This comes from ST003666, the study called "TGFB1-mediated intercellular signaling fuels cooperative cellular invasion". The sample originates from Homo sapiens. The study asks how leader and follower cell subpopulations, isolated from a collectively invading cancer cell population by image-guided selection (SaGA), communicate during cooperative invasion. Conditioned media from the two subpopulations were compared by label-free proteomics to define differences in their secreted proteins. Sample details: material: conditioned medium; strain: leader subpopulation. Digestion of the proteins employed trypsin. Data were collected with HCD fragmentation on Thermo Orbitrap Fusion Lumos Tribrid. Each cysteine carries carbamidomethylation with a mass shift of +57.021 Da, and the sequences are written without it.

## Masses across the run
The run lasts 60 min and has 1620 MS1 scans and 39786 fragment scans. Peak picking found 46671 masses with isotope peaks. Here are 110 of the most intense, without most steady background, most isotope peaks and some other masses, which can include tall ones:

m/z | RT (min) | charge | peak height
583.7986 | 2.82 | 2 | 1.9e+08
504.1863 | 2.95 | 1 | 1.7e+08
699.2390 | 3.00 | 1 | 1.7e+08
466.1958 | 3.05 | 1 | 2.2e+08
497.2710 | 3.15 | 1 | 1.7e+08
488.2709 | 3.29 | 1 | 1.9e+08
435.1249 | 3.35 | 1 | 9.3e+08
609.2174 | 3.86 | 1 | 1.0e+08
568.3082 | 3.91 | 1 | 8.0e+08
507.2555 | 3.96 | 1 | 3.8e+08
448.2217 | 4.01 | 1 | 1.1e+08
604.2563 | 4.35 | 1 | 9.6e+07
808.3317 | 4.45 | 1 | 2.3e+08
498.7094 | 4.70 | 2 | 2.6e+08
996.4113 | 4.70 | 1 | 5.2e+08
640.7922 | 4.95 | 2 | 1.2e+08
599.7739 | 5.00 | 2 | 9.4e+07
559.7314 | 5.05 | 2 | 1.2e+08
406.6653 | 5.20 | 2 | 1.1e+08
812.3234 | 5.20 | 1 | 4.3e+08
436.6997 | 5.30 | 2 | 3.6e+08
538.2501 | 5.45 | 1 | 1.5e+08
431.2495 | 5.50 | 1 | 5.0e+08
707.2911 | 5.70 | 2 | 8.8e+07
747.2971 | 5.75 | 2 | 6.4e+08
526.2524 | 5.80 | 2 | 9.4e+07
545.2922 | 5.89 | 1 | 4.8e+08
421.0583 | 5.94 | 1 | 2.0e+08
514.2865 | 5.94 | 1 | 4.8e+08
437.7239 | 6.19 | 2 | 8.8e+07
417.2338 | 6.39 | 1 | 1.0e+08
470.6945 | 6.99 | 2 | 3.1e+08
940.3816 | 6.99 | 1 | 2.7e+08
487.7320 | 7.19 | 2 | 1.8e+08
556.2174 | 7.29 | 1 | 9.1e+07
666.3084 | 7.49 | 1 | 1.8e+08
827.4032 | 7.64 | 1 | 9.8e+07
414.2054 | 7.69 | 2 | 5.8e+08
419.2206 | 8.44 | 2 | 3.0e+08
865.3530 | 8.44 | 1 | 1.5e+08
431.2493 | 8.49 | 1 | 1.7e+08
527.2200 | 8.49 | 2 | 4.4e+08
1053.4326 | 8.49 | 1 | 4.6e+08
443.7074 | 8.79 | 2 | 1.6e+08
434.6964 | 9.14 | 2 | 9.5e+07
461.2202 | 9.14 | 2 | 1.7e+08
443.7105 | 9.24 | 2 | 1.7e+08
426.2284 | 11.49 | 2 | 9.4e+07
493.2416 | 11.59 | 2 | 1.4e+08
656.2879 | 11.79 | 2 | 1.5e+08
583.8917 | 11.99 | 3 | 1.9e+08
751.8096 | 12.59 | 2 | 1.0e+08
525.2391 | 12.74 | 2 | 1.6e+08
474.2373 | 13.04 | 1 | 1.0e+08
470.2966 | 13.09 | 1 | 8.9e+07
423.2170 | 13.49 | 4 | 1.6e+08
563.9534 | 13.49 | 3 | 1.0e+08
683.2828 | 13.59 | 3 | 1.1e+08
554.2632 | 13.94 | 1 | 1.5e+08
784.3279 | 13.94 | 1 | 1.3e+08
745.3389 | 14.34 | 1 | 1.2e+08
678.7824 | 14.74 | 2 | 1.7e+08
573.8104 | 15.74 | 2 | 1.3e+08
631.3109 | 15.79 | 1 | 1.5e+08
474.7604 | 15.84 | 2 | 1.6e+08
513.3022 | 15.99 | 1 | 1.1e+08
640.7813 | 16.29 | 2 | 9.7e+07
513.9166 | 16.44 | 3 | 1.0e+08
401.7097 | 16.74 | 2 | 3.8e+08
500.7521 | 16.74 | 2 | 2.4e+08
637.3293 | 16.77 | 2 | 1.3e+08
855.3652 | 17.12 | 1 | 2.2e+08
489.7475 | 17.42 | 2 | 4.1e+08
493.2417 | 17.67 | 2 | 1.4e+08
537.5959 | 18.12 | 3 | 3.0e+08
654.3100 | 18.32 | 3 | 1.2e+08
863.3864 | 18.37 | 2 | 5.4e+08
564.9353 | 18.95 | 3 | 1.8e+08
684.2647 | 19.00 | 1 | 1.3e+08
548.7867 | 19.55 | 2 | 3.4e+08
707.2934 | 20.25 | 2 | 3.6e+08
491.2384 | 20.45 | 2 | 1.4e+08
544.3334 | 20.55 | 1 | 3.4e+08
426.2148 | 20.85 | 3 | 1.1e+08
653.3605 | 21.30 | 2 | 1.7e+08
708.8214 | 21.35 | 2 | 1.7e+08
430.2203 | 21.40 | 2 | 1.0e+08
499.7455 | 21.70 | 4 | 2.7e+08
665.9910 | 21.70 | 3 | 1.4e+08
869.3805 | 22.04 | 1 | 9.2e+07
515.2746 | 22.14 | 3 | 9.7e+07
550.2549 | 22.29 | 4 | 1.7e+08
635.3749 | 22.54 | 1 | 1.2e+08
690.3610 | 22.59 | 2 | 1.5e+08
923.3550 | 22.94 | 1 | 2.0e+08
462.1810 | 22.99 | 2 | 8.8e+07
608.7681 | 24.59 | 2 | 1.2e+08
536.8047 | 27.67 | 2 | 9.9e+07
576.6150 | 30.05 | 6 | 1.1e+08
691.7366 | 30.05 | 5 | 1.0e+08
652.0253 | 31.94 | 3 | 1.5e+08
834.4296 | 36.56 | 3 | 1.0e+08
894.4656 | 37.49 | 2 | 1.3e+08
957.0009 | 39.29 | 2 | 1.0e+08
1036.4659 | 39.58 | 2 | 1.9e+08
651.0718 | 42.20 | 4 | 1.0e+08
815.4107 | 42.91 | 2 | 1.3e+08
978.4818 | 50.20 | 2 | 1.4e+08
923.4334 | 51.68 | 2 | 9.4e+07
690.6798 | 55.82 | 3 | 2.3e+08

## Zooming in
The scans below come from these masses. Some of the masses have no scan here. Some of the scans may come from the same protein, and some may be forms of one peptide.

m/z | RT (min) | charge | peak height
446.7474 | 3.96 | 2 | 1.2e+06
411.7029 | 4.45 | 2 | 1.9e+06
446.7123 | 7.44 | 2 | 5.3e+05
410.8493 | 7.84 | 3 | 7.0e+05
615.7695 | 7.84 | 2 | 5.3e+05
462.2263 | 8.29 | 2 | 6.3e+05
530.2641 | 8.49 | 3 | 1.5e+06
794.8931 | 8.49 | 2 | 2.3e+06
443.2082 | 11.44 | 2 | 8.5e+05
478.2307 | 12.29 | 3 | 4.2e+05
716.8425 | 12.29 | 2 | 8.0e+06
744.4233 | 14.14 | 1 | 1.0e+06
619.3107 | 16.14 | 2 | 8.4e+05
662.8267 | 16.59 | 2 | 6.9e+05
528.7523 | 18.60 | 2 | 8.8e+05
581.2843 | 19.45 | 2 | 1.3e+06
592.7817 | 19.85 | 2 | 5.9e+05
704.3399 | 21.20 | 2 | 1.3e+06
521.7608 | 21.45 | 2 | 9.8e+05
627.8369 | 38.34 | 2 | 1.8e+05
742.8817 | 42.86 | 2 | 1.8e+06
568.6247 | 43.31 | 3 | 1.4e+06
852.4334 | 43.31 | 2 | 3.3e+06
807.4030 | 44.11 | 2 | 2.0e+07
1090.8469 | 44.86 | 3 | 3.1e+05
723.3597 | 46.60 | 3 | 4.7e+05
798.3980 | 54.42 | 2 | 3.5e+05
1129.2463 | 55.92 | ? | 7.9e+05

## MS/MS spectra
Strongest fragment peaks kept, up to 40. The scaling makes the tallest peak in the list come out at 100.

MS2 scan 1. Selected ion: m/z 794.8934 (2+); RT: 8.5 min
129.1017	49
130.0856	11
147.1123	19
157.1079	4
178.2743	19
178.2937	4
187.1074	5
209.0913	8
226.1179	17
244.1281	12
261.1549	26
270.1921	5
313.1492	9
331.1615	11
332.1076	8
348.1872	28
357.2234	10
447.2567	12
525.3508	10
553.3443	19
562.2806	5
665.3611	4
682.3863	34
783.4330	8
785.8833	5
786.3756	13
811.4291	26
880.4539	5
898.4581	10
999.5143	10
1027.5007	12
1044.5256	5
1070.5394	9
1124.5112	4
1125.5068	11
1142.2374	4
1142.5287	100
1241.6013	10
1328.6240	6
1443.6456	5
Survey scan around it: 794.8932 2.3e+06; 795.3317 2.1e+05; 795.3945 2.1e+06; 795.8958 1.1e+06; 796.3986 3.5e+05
Peptide call: RISPVEESEDVSNK
Chance of being right: 99%
Interpreted peaks: 147.11 is y1, 261.15 is y2, 348.19 is y3, 447.26 is y4, 562.28 is y5, 270.19 is b2, 357.22 is b3, 553.34 is b5, 682.39 is b6, 811.43 is b7, 898.46 is b8, 1027.50 is b9, 1142.53 is b10, 1241.60 is b11, 1328.62 is b12, 129.10 is y1-H2O, 130.09 is y1-NH3, 244.13 is y2-NH3, 331.16 is y3-NH3, 665.36 is b6-NH3, 880.45 is b8-H2O, 1124.51 is b10-H2O, 1125.51 is b10-NH3, 525.35 is a5, 783.43 is a7, 999.51 is a9, 785.88 is precursor-H2O 2+, 786.38 is precursor-NH3 2+, 187.11 is internal-VS, 332.11 is internal-SED

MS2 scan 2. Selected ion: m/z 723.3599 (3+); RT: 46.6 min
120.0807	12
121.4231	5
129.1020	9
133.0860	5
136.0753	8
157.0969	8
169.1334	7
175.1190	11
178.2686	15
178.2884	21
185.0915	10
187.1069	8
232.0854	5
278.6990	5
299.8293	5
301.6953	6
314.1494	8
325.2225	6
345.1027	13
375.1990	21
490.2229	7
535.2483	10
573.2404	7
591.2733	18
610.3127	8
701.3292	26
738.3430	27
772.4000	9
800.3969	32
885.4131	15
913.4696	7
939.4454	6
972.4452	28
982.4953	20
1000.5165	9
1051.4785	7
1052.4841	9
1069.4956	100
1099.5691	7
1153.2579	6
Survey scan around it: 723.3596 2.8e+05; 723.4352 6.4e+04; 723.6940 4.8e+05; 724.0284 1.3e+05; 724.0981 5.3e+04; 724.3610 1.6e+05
Peptide call: KPVTDCVISVPSFFTDAER
Chance of being right: 99%
Interpreted peaks: 175.12 is y1, 375.20 is y3, 490.22 is y4, 591.27 is y5, 738.34 is y6, 885.41 is y7, 972.45 is y8, 1069.50 is y9, 535.25 is y9 2+, 325.22 is b3, 701.33 is b6, 800.40 is b7, 913.47 is b8, 1000.52 is b9, 1099.57 is b10, 1051.48 is y9-H2O, 1052.48 is y9-NH3, 982.50 is b9-H2O, 772.40 is a7, 157.10 is internal-PS-CO, 185.09 is internal-PS, 187.11 is internal-SV, 120.08 is immonium F

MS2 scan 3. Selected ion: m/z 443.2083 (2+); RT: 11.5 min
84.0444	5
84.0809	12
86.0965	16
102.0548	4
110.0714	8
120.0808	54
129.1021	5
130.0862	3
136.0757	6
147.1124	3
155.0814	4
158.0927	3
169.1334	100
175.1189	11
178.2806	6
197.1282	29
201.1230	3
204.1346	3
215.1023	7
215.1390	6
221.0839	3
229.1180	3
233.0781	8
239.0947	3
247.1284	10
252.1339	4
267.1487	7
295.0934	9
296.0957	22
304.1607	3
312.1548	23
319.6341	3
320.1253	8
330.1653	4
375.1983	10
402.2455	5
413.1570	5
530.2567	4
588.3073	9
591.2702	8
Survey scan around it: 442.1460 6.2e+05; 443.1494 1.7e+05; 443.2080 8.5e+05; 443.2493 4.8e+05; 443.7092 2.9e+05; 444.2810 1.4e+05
Compared with scan 2, this peptide measures about 1282.66 Da lighter. The peaks in common include scan 2's y1, y3 and y5.
Peptide call: FFTDAER
Chance of being right: 70%
Interpreted peaks: 175.12 is y1, 304.16 is y2, 375.20 is y3, 591.27 is y5, 158.09 is y1-NH3, 267.15 is a2, 84.04 is immonium E-H2O, 102.05 is immonium E, 120.08 is immonium F

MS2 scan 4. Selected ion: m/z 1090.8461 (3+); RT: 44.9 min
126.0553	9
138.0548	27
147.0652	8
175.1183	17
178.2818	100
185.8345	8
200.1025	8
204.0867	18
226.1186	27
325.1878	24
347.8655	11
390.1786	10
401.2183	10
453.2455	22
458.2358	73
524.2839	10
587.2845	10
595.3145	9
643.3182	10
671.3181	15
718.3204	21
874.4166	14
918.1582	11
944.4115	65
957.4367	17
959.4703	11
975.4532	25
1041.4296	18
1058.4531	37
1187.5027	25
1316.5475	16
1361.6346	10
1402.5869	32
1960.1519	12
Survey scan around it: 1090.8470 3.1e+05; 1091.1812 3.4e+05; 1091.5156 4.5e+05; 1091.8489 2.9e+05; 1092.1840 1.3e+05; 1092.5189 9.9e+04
Peptide call: GFGGAGELGQTPQVQAALSVSQENPEMEGPER
Chance of being right: 90%
Interpreted peaks: 175.12 is y1, 401.22 is y3, 458.24 is y4, 587.28 is y5, 718.32 is y6, 944.41 is y8, 1058.45 is y9, 1187.50 is y10, 1402.59 is y12, 390.18 is b5, 874.42 is b10, 975.45 is b11, 1041.43 is y9-NH3, 671.32 is b8-H2O, 957.44 is b11-H2O, 200.10 is internal-QA, 226.12 is internal-PQ, 325.19 is internal-PQV, 453.25 is internal-PQVQ, 524.28 is internal-PQVQA

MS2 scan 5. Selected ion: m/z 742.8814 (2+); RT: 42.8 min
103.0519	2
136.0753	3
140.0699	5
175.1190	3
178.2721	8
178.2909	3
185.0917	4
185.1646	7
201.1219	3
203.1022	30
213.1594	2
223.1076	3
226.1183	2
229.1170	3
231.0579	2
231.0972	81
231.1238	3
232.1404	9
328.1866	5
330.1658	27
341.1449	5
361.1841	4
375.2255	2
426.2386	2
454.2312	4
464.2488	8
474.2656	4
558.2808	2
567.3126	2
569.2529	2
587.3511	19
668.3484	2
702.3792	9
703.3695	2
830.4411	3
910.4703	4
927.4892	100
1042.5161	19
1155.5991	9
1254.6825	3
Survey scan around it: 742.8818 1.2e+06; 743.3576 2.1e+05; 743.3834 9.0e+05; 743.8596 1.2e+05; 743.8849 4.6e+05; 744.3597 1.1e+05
Peptide call: TEVIDPQDLLEGR
Chance of being right: 99%
Interpreted peaks: 175.12 is y1, 232.14 is y2, 361.18 is y3, 474.27 is y4, 587.35 is y5, 702.38 is y6, 830.44 is y7, 927.49 is y8, 464.25 is y8 2+, 1042.52 is y9, 1155.60 is y10, 231.10 is b2, 330.17 is b3, 558.28 is b5, 910.47 is y8-NH3, 203.10 is a2, 185.16 is internal-VI-CO, 201.12 is internal-EV-CO, 213.16 is internal-VI, 226.12 is internal-PQ, 229.12 is internal-EV, 328.19 is internal-VID, 341.14 is internal-DPQ, 454.23 is internal-IDPQ, 567.31 is internal-PQDLL

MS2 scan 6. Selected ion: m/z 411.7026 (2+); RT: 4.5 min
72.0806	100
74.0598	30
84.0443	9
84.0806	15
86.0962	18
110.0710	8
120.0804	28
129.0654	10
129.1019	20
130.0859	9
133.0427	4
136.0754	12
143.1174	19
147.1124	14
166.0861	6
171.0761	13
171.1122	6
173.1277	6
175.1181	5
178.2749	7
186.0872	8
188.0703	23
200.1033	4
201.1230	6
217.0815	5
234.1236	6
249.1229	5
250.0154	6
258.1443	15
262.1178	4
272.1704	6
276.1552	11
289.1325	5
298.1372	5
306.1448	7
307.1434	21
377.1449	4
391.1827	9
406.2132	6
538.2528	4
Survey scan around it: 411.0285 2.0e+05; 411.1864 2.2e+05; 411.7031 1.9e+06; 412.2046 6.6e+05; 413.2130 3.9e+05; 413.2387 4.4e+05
Peptide call: VANFDEK
Chance of being right: 98%
Interpreted peaks: 147.11 is y1, 276.16 is y2, 391.18 is y3, 538.25 is y4, 171.11 is b2, 129.10 is y1-H2O, 130.09 is y1-NH3, 258.14 is y2-H2O, 143.12 is a2, 186.09 is internal-AN, 234.12 is internal-NF-CO, 262.12 is internal-NF, 377.14 is internal-NFD, 72.08 is immonium V, 84.04 is immonium E-H2O, 84.08 is immonium K-NH3, 120.08 is immonium F

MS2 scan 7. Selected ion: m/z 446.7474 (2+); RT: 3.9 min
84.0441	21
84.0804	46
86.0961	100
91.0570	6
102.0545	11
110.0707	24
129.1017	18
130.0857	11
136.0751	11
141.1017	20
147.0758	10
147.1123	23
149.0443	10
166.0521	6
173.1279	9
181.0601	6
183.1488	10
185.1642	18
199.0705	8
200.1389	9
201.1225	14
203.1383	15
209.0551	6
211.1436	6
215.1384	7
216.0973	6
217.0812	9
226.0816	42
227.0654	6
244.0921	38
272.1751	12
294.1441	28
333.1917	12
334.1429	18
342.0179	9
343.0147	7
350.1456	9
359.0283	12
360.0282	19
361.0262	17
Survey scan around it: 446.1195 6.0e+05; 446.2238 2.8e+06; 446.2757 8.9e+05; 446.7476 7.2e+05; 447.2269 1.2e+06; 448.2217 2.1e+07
Peptide call: none found

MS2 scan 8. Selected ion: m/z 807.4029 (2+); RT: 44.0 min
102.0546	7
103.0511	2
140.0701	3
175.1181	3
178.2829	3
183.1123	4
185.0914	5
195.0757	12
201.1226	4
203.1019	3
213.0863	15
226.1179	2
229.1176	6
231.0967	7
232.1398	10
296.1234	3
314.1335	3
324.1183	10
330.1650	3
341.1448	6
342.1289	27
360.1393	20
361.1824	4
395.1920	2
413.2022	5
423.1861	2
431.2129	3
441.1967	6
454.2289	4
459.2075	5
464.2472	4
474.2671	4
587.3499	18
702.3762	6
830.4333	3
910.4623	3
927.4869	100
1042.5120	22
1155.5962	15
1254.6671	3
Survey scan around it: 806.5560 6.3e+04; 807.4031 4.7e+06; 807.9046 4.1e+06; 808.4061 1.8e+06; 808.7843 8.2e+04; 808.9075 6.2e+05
Compared with scan 5, this peptide measures about 129.04 Da heavier. Recurring here: that scan's y4, y5, y6, y7, y8, y8 2+, y9 and y10. Shifted by that mass: scan 5's b2 to 360.14 (b3 here), b3 to 459.21 (b4 here).
Peptide call: ETEVIDPQDLLEGR
Chance of being right: 99%
Interpreted peaks: 175.12 is y1, 232.14 is y2, 361.18 is y3, 474.27 is y4, 587.35 is y5, 702.38 is y6, 830.43 is y7, 927.49 is y8, 464.25 is y8 2+, 1042.51 is y9, 1155.60 is y10, 1254.67 is y11, 231.10 is b2, 360.14 is b3, 459.21 is b4, 910.46 is y8-NH3, 213.09 is b2-H2O, 342.13 is b3-H2O, 441.20 is b4-H2O, 102.05 is a1, 203.10 is a2, 431.21 is a4, 201.12 is internal-EV-CO, 226.12 is internal-PQ, 229.12 is internal-EV, 330.17 is internal-TEV, 341.14 is internal-DPQ, 454.23 is internal-IDPQ

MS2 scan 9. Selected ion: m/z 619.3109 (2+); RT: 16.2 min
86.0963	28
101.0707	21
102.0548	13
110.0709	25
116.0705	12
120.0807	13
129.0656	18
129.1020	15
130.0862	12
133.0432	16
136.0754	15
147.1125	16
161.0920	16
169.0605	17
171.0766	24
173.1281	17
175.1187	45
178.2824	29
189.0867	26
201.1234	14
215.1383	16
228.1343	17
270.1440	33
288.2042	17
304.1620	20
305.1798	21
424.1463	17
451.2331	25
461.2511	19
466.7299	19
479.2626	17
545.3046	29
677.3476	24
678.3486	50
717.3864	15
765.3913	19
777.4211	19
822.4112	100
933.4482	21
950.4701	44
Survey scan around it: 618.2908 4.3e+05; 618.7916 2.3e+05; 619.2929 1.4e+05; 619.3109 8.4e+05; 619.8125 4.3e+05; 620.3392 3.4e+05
Peptide call: STVQGSNIFER
Chance of being right: 99%
Interpreted peaks: 175.12 is y1, 304.16 is y2, 451.23 is y3, 678.35 is y5, 765.39 is y6, 822.41 is y7, 950.47 is y8, 189.09 is b2, 933.45 is y8-NH3, 466.73 is y8-H2O 2+, 171.08 is b2-H2O, 270.14 is b3-H2O, 161.09 is a2, 173.13 is internal-TV-CO, 201.12 is internal-TV, 228.13 is internal-VQ, 86.10 is immonium L/I, 101.07 is immonium Q, 102.05 is immonium E, 120.08 is immonium F

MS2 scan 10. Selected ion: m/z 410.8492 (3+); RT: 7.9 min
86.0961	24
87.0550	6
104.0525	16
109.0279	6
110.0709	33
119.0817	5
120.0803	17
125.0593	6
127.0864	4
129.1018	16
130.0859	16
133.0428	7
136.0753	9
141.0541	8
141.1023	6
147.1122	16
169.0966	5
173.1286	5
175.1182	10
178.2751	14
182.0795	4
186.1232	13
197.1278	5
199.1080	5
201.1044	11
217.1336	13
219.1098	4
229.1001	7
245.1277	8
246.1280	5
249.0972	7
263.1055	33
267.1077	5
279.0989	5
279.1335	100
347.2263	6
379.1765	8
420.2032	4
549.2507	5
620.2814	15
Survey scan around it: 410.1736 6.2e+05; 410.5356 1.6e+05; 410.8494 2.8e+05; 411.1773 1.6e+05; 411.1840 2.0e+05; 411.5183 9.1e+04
Peptide call: NDMIHAENMR
Chance of being right: 90%
Interpreted peaks: 175.12 is y1, 420.20 is y3, 549.25 is y4, 620.28 is y5, 379.18 is y6 2+, 87.06 is a1, 86.10 is immonium L/I, 104.05 is immonium M, 110.07 is immonium H

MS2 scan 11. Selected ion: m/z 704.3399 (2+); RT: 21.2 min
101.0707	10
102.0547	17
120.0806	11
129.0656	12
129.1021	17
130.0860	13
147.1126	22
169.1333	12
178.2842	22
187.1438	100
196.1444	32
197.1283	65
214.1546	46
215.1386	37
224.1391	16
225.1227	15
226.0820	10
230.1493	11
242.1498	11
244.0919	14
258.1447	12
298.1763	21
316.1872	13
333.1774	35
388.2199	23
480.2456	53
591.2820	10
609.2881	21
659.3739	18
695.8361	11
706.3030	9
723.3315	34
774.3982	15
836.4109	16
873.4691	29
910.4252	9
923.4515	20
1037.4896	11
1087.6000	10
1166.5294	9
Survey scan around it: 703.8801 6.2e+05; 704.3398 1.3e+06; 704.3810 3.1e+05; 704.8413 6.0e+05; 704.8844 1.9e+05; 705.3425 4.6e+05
Peptide call: QLENSLNEFGEK
Chance of being right: 99%
Interpreted peaks: 147.11 is y1, 333.18 is y3, 480.25 is y4, 609.29 is y5, 723.33 is y6, 836.41 is y7, 923.45 is y8, 1037.49 is y9, 1166.53 is y10, 242.15 is b2, 129.10 is y1-H2O, 130.09 is y1-NH3, 258.14 is y2-H2O, 591.28 is y5-H2O, 706.30 is y6-NH3, 224.14 is b2-H2O, 225.12 is b2-NH3, 910.43 is b8-H2O, 101.07 is a1, 214.15 is a2, 226.08 is internal-EN-H2O, 244.09 is internal-EN, 102.05 is immonium E, 120.08 is immonium F

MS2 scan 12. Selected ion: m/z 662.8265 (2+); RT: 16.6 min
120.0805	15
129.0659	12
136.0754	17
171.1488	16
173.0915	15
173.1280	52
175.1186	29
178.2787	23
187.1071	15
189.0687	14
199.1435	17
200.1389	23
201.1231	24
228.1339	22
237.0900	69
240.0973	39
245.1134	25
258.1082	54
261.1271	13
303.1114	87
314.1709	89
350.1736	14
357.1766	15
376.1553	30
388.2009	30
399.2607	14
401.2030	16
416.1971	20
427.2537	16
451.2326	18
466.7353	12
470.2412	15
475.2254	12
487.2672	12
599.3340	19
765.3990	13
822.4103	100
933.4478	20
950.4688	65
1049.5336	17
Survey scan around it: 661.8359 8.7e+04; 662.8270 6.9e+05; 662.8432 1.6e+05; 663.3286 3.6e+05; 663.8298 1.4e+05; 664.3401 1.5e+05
Relative to scan 9, this peptide measures about 87.03 Da heavier. Recurring here: scan 9's y1, y3, y6, y7 and y8.
Peptide call: SSTVQGSNIFER
Chance of being right: 99%
Interpreted peaks: 175.12 is y1, 451.23 is y3, 765.40 is y6, 822.41 is y7, 950.47 is y8, 1049.53 is y9, 933.45 is y8-NH3, 466.74 is y8-H2O 2+, 258.11 is b3-H2O, 357.18 is b4-H2O, 120.08 is immonium F

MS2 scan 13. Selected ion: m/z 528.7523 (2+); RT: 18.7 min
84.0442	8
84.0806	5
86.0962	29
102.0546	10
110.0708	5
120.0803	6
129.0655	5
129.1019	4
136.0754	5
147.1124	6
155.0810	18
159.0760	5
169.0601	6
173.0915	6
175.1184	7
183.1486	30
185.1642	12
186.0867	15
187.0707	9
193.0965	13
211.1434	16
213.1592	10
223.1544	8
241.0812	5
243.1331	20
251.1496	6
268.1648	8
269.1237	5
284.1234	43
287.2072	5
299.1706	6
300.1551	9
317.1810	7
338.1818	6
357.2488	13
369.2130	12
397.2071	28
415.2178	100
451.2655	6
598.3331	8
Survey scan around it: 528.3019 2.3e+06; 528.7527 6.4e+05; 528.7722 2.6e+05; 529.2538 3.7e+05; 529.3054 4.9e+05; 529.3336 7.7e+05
Peptide call: EAEEFLYR
Chance of being right: 70%
Interpreted peaks: 175.12 is y1, 338.18 is y2, 451.27 is y3, 598.33 is y4, 102.05 is a1, 173.09 is a2, 84.04 is immonium E-H2O, 86.10 is immonium L/I, 120.08 is immonium F, 136.08 is immonium Y

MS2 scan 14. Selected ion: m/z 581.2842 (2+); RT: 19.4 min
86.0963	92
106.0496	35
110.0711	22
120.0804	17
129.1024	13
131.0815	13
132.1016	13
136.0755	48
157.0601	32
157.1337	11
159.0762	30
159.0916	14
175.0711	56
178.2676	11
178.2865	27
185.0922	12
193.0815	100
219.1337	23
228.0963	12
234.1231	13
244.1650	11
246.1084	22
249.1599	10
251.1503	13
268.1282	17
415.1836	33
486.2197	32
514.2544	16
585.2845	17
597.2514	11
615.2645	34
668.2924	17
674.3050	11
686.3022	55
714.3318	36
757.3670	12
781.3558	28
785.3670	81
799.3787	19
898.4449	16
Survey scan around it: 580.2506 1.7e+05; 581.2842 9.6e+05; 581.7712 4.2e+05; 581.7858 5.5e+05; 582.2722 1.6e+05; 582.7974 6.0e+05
Peptide call: VPSTEAEALASS
Chance of being right: 99%
Interpreted peaks: 106.05 is y1, 193.08 is y2, 514.25 is b5, 585.28 is b6, 714.33 is b7, 785.37 is b8, 898.44 is b9, 175.07 is y2-H2O, 246.11 is y3-H2O, 757.37 is a8, 131.08 is internal-AS-CO, 159.08 is internal-AS, 185.09 is internal-PS, 415.18 is internal-PSTE, 486.22 is internal-PSTEA, 615.26 is internal-PSTEAE, 86.10 is immonium L/I

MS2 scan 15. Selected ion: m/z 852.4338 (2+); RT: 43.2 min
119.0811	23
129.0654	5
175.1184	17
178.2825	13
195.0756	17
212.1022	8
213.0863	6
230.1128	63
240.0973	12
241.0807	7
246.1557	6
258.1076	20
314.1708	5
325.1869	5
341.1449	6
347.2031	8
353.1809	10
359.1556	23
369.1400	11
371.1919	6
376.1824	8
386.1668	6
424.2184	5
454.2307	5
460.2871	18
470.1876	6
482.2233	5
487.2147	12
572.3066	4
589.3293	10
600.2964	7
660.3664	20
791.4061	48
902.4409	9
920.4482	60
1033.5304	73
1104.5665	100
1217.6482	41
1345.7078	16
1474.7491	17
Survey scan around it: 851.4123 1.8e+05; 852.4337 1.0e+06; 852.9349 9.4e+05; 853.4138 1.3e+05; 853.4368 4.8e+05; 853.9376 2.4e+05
Peptide call: TQEQLALEMAELTAR
Chance of being right: 99%
Interpreted peaks: 175.12 is y1, 246.16 is y2, 347.20 is y3, 460.29 is y4, 589.33 is y5, 660.37 is y6, 791.41 is y7, 920.45 is y8, 1033.53 is y9, 1104.57 is y10, 1217.65 is y11, 1345.71 is y12, 1474.75 is y13, 230.11 is b2, 359.16 is b3, 487.21 is b4, 600.30 is b5, 572.31 is y5-NH3, 902.44 is y8-H2O, 212.10 is b2-H2O, 213.09 is b2-NH3, 341.14 is b3-H2O, 470.19 is b4-NH3, 240.10 is internal-QE-H2O, 258.11 is internal-QE, 314.17 is internal-ALE, 353.18 is internal-EQL-H2O, 371.19 is internal-EQL, 386.17 is internal-QEQ

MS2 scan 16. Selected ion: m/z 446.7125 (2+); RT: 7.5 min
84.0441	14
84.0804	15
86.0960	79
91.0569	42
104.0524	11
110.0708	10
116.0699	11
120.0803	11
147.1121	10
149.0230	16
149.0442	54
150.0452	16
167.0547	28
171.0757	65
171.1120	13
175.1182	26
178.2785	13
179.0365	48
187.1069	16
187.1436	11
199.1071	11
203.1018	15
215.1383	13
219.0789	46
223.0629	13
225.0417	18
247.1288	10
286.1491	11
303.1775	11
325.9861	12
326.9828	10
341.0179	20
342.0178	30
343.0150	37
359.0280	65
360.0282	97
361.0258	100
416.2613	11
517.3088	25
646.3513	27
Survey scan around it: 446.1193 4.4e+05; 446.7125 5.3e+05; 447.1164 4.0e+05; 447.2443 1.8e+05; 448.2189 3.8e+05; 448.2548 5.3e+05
Peptide call: DMETLQR
Chance of being right: 85%
Interpreted peaks: 175.12 is y1, 303.18 is y2, 416.26 is y3, 517.31 is y4, 646.35 is y5, 286.15 is y2-NH3, 219.08 is a2, 84.04 is immonium E-H2O, 86.10 is immonium L/I, 104.05 is immonium M

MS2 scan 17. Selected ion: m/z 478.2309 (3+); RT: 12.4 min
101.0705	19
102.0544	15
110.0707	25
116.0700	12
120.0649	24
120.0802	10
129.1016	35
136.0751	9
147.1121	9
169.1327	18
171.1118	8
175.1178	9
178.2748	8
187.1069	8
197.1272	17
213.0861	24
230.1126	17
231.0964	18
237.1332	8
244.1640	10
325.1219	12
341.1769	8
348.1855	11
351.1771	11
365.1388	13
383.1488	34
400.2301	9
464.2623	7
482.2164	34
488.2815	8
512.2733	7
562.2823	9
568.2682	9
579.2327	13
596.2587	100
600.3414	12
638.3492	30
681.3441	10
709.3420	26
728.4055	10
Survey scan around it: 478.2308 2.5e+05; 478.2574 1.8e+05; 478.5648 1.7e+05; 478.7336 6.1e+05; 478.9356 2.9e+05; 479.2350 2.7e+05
Against scan 1, this peptide measures about 156.10 Da lighter. Shared peaks include that scan's y1, y3 and y5.
Peptide call: ISPVEESEDVSNK
Chance of being right: 90%
Interpreted peaks: 147.11 is y1, 348.19 is y3, 562.28 is y5, 568.27 is y10 2+, 129.10 is y1-H2O, 102.05 is immonium E

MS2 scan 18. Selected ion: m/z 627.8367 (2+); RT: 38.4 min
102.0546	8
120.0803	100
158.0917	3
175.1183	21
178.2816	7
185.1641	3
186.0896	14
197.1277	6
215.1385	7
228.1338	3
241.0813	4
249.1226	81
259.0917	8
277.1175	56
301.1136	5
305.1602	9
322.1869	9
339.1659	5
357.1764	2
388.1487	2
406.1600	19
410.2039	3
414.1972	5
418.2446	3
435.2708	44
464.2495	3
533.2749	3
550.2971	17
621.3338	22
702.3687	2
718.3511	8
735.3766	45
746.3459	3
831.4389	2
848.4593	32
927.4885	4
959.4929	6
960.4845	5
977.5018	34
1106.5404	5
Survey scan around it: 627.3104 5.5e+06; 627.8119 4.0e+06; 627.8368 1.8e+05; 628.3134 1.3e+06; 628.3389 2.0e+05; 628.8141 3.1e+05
Peptide call: VIDPQDLLEGR
Chance of being right: 30%
Interpreted peaks: 175.12 is y1, 702.37 is y6, 927.49 is y8, 464.25 is y8 2+, 158.09 is y1-NH3, 185.16 is a2, 102.05 is immonium E

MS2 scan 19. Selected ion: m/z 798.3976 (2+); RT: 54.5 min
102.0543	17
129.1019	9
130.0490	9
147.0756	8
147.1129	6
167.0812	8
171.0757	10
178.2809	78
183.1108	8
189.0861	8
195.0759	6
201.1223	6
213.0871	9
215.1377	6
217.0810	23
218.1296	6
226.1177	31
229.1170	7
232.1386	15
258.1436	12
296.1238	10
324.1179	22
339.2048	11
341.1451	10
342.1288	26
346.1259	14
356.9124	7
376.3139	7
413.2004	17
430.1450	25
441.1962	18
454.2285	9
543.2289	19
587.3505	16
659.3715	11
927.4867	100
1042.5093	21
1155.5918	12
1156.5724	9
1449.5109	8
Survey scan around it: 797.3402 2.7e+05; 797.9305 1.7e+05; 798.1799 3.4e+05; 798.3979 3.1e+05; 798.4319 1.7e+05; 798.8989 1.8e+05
Relative to scan 8, this peptide measures about 18.01 Da lighter. Shared peaks include scan 8's y2, y5, y8, y9 and y10. Shifted by that mass: scan 8's b2 to 213.09, b3 to 342.13, b4 to 441.20.
Peptide call: ET(-h2o)EVIDPQDLLEGR
Chance of being right: 65%
Also possible: E(-h2o)TEVIDPQDLLEGR (20%)
The fragments leave the site open.
Interpreted peaks for the leading candidate: 232.14 is y2, 587.35 is y5, 927.49 is y8, 1042.51 is y9, 1155.59 is y10, 213.09 is b2, 342.13 is b3, 441.20 is b4, 195.08 is b2-H2O, 324.12 is b3-H2O, 102.05 is a1, 413.20 is a4, 341.15 is internal-DPQ, 454.23 is internal-IDPQ

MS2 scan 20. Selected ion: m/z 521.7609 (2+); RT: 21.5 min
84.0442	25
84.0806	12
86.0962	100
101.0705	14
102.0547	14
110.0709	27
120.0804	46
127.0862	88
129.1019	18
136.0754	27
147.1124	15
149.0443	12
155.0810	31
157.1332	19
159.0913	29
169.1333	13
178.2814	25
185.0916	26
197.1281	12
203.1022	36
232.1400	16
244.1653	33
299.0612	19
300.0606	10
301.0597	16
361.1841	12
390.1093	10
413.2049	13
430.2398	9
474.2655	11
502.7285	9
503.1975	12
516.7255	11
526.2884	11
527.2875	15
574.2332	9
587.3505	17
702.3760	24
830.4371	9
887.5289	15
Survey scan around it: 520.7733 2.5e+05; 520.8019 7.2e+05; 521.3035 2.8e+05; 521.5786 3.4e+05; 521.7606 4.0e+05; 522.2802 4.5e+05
Relative to scan 5, this peptide measures about 442.24 Da lighter. Recurring here: scan 5's y2, y3, y4, y5, y6 and y7.
Peptide call: DPQDLLEGR
Chance of being right: 95%
Interpreted peaks: 232.14 is y2, 361.18 is y3, 474.27 is y4, 587.35 is y5, 702.38 is y6, 830.44 is y7, 185.09 is a2, 84.04 is immonium E-H2O, 86.10 is immonium L/I, 101.07 is immonium Q, 102.05 is immonium E

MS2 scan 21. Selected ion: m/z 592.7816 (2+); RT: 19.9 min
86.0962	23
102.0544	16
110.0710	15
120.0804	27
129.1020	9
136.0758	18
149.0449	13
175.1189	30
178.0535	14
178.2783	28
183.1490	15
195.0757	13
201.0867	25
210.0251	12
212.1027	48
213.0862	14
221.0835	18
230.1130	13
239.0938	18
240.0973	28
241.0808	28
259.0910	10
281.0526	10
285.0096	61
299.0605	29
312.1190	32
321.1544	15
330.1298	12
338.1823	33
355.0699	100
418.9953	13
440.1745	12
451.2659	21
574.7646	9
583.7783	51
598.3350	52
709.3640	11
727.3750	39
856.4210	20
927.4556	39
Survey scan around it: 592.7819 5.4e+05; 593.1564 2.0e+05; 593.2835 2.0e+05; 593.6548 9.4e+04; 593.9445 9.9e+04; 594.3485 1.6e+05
Peptide call: QEAEEFLYR
Chance of being right: 99%
Interpreted peaks: 175.12 is y1, 338.18 is y2, 451.27 is y3, 598.34 is y4, 727.38 is y5, 856.42 is y6, 927.46 is y7, 321.15 is y2-NH3, 709.36 is y5-H2O, 240.10 is b2-H2O, 241.08 is b2-NH3, 312.12 is b3-NH3, 440.17 is b4-H2O, 230.11 is a2, 583.78 is precursor-H2O 2+, 201.09 is internal-EA, 259.09 is internal-EE, 330.13 is internal-EAE, 86.10 is immonium L/I, 102.05 is immonium E, 120.08 is immonium F, 136.08 is immonium Y

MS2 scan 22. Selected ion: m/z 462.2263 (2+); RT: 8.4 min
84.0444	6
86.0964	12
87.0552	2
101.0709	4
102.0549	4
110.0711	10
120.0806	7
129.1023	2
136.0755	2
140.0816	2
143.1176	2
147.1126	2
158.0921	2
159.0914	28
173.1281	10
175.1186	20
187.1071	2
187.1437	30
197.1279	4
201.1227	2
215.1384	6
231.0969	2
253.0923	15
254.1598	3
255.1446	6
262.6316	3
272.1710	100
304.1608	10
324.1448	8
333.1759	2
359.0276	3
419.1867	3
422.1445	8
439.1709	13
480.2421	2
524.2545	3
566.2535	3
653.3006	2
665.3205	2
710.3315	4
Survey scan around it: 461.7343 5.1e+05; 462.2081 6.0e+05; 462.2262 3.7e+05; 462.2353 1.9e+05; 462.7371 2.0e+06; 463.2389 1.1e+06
Against scan 11, this peptide measures about 484.23 Da lighter. Shared peaks include scan 11's y1, y3 and y4.
Peptide call: SLNEFGEK
Chance of being right: 55%
Interpreted peaks: 147.11 is y1, 333.18 is y3, 480.24 is y4, 201.12 is b2, 129.10 is y1-H2O, 173.13 is a2, 84.04 is immonium E-H2O, 86.10 is immonium L/I, 87.06 is immonium N, 102.05 is immonium E, 120.08 is immonium F

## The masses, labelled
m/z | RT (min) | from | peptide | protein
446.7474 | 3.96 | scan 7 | unlabelled | -
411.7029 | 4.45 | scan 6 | VANFDEK | GDI2
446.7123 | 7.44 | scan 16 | DMETLQR | TARS1
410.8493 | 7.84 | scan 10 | NDMIHAENMR | MSN
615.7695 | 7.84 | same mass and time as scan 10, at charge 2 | NDMIHAENMR | MSN
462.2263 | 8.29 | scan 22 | SLNEFGEK (uncertain) | TARS1, if the peptide is right
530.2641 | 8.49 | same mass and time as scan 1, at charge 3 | RISPVEESEDVSNK | SDC4
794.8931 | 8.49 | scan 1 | RISPVEESEDVSNK | SDC4
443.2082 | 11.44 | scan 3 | FFTDAER (uncertain) | HSPH1 (or a close relative), if the peptide is right
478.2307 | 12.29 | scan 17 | ISPVEESEDVSNK | SDC4
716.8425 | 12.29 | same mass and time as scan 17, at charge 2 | ISPVEESEDVSNK | SDC4
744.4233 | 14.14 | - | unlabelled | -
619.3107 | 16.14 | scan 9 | STVQGSNIFER | SDC4
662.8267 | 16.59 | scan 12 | SSTVQGSNIFER | SDC4
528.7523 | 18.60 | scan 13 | EAEEFLYR (uncertain) | PSME2, if the peptide is right
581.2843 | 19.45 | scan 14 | VPSTEAEALASS | GDI2
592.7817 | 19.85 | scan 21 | QEAEEFLYR | PSME2
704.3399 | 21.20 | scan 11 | QLENSLNEFGEK | TARS1
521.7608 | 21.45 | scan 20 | DPQDLLEGR | SDC4
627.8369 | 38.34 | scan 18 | VIDPQDLLEGR (only a guess) | SDC4, if the peptide is right
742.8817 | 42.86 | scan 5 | TEVIDPQDLLEGR | SDC4
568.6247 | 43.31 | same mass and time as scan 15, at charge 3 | TQEQLALEMAELTAR | MSN
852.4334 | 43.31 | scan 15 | TQEQLALEMAELTAR | MSN
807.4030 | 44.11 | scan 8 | ETEVIDPQDLLEGR | SDC4
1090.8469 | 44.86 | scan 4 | GFGGAGELGQTPQVQAALSVSQENPEMEGPER | GOLM1
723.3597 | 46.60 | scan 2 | KPVTDCVISVPSFFTDAER | HSPH1
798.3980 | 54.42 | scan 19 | ET(-h2o)EVIDPQDLLEGR (site uncertain) | SDC4
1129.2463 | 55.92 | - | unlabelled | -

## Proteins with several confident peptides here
- Scans 1, 5, 8, 9, 12, 17, 19 and 20: 7 peptides of Syndecan-4 (SDC4, P31431). These scans cover residues 23-36, 115-128 and 132-143 of its 198 residues. Scan 18 may belong here too.
- Scans 6 and 14: 2 peptides of Rab GDP dissociation inhibitor beta (GDI2, P50395). These scans cover residues 119-130 and 147-153 of its 445 residues.
- Scans 10 and 15: 2 peptides of Moesin (MSN, P26038). These scans cover residues 413-427 and 541-550 of its 577 residues.
- Scans 11 and 16: 2 peptides of Threonine--tRNA ligase 1, cytoplasmic (TARS1, P26639). These scans cover residues 290-296 and 518-529 of its 723 residues. Scan 22 may belong here too.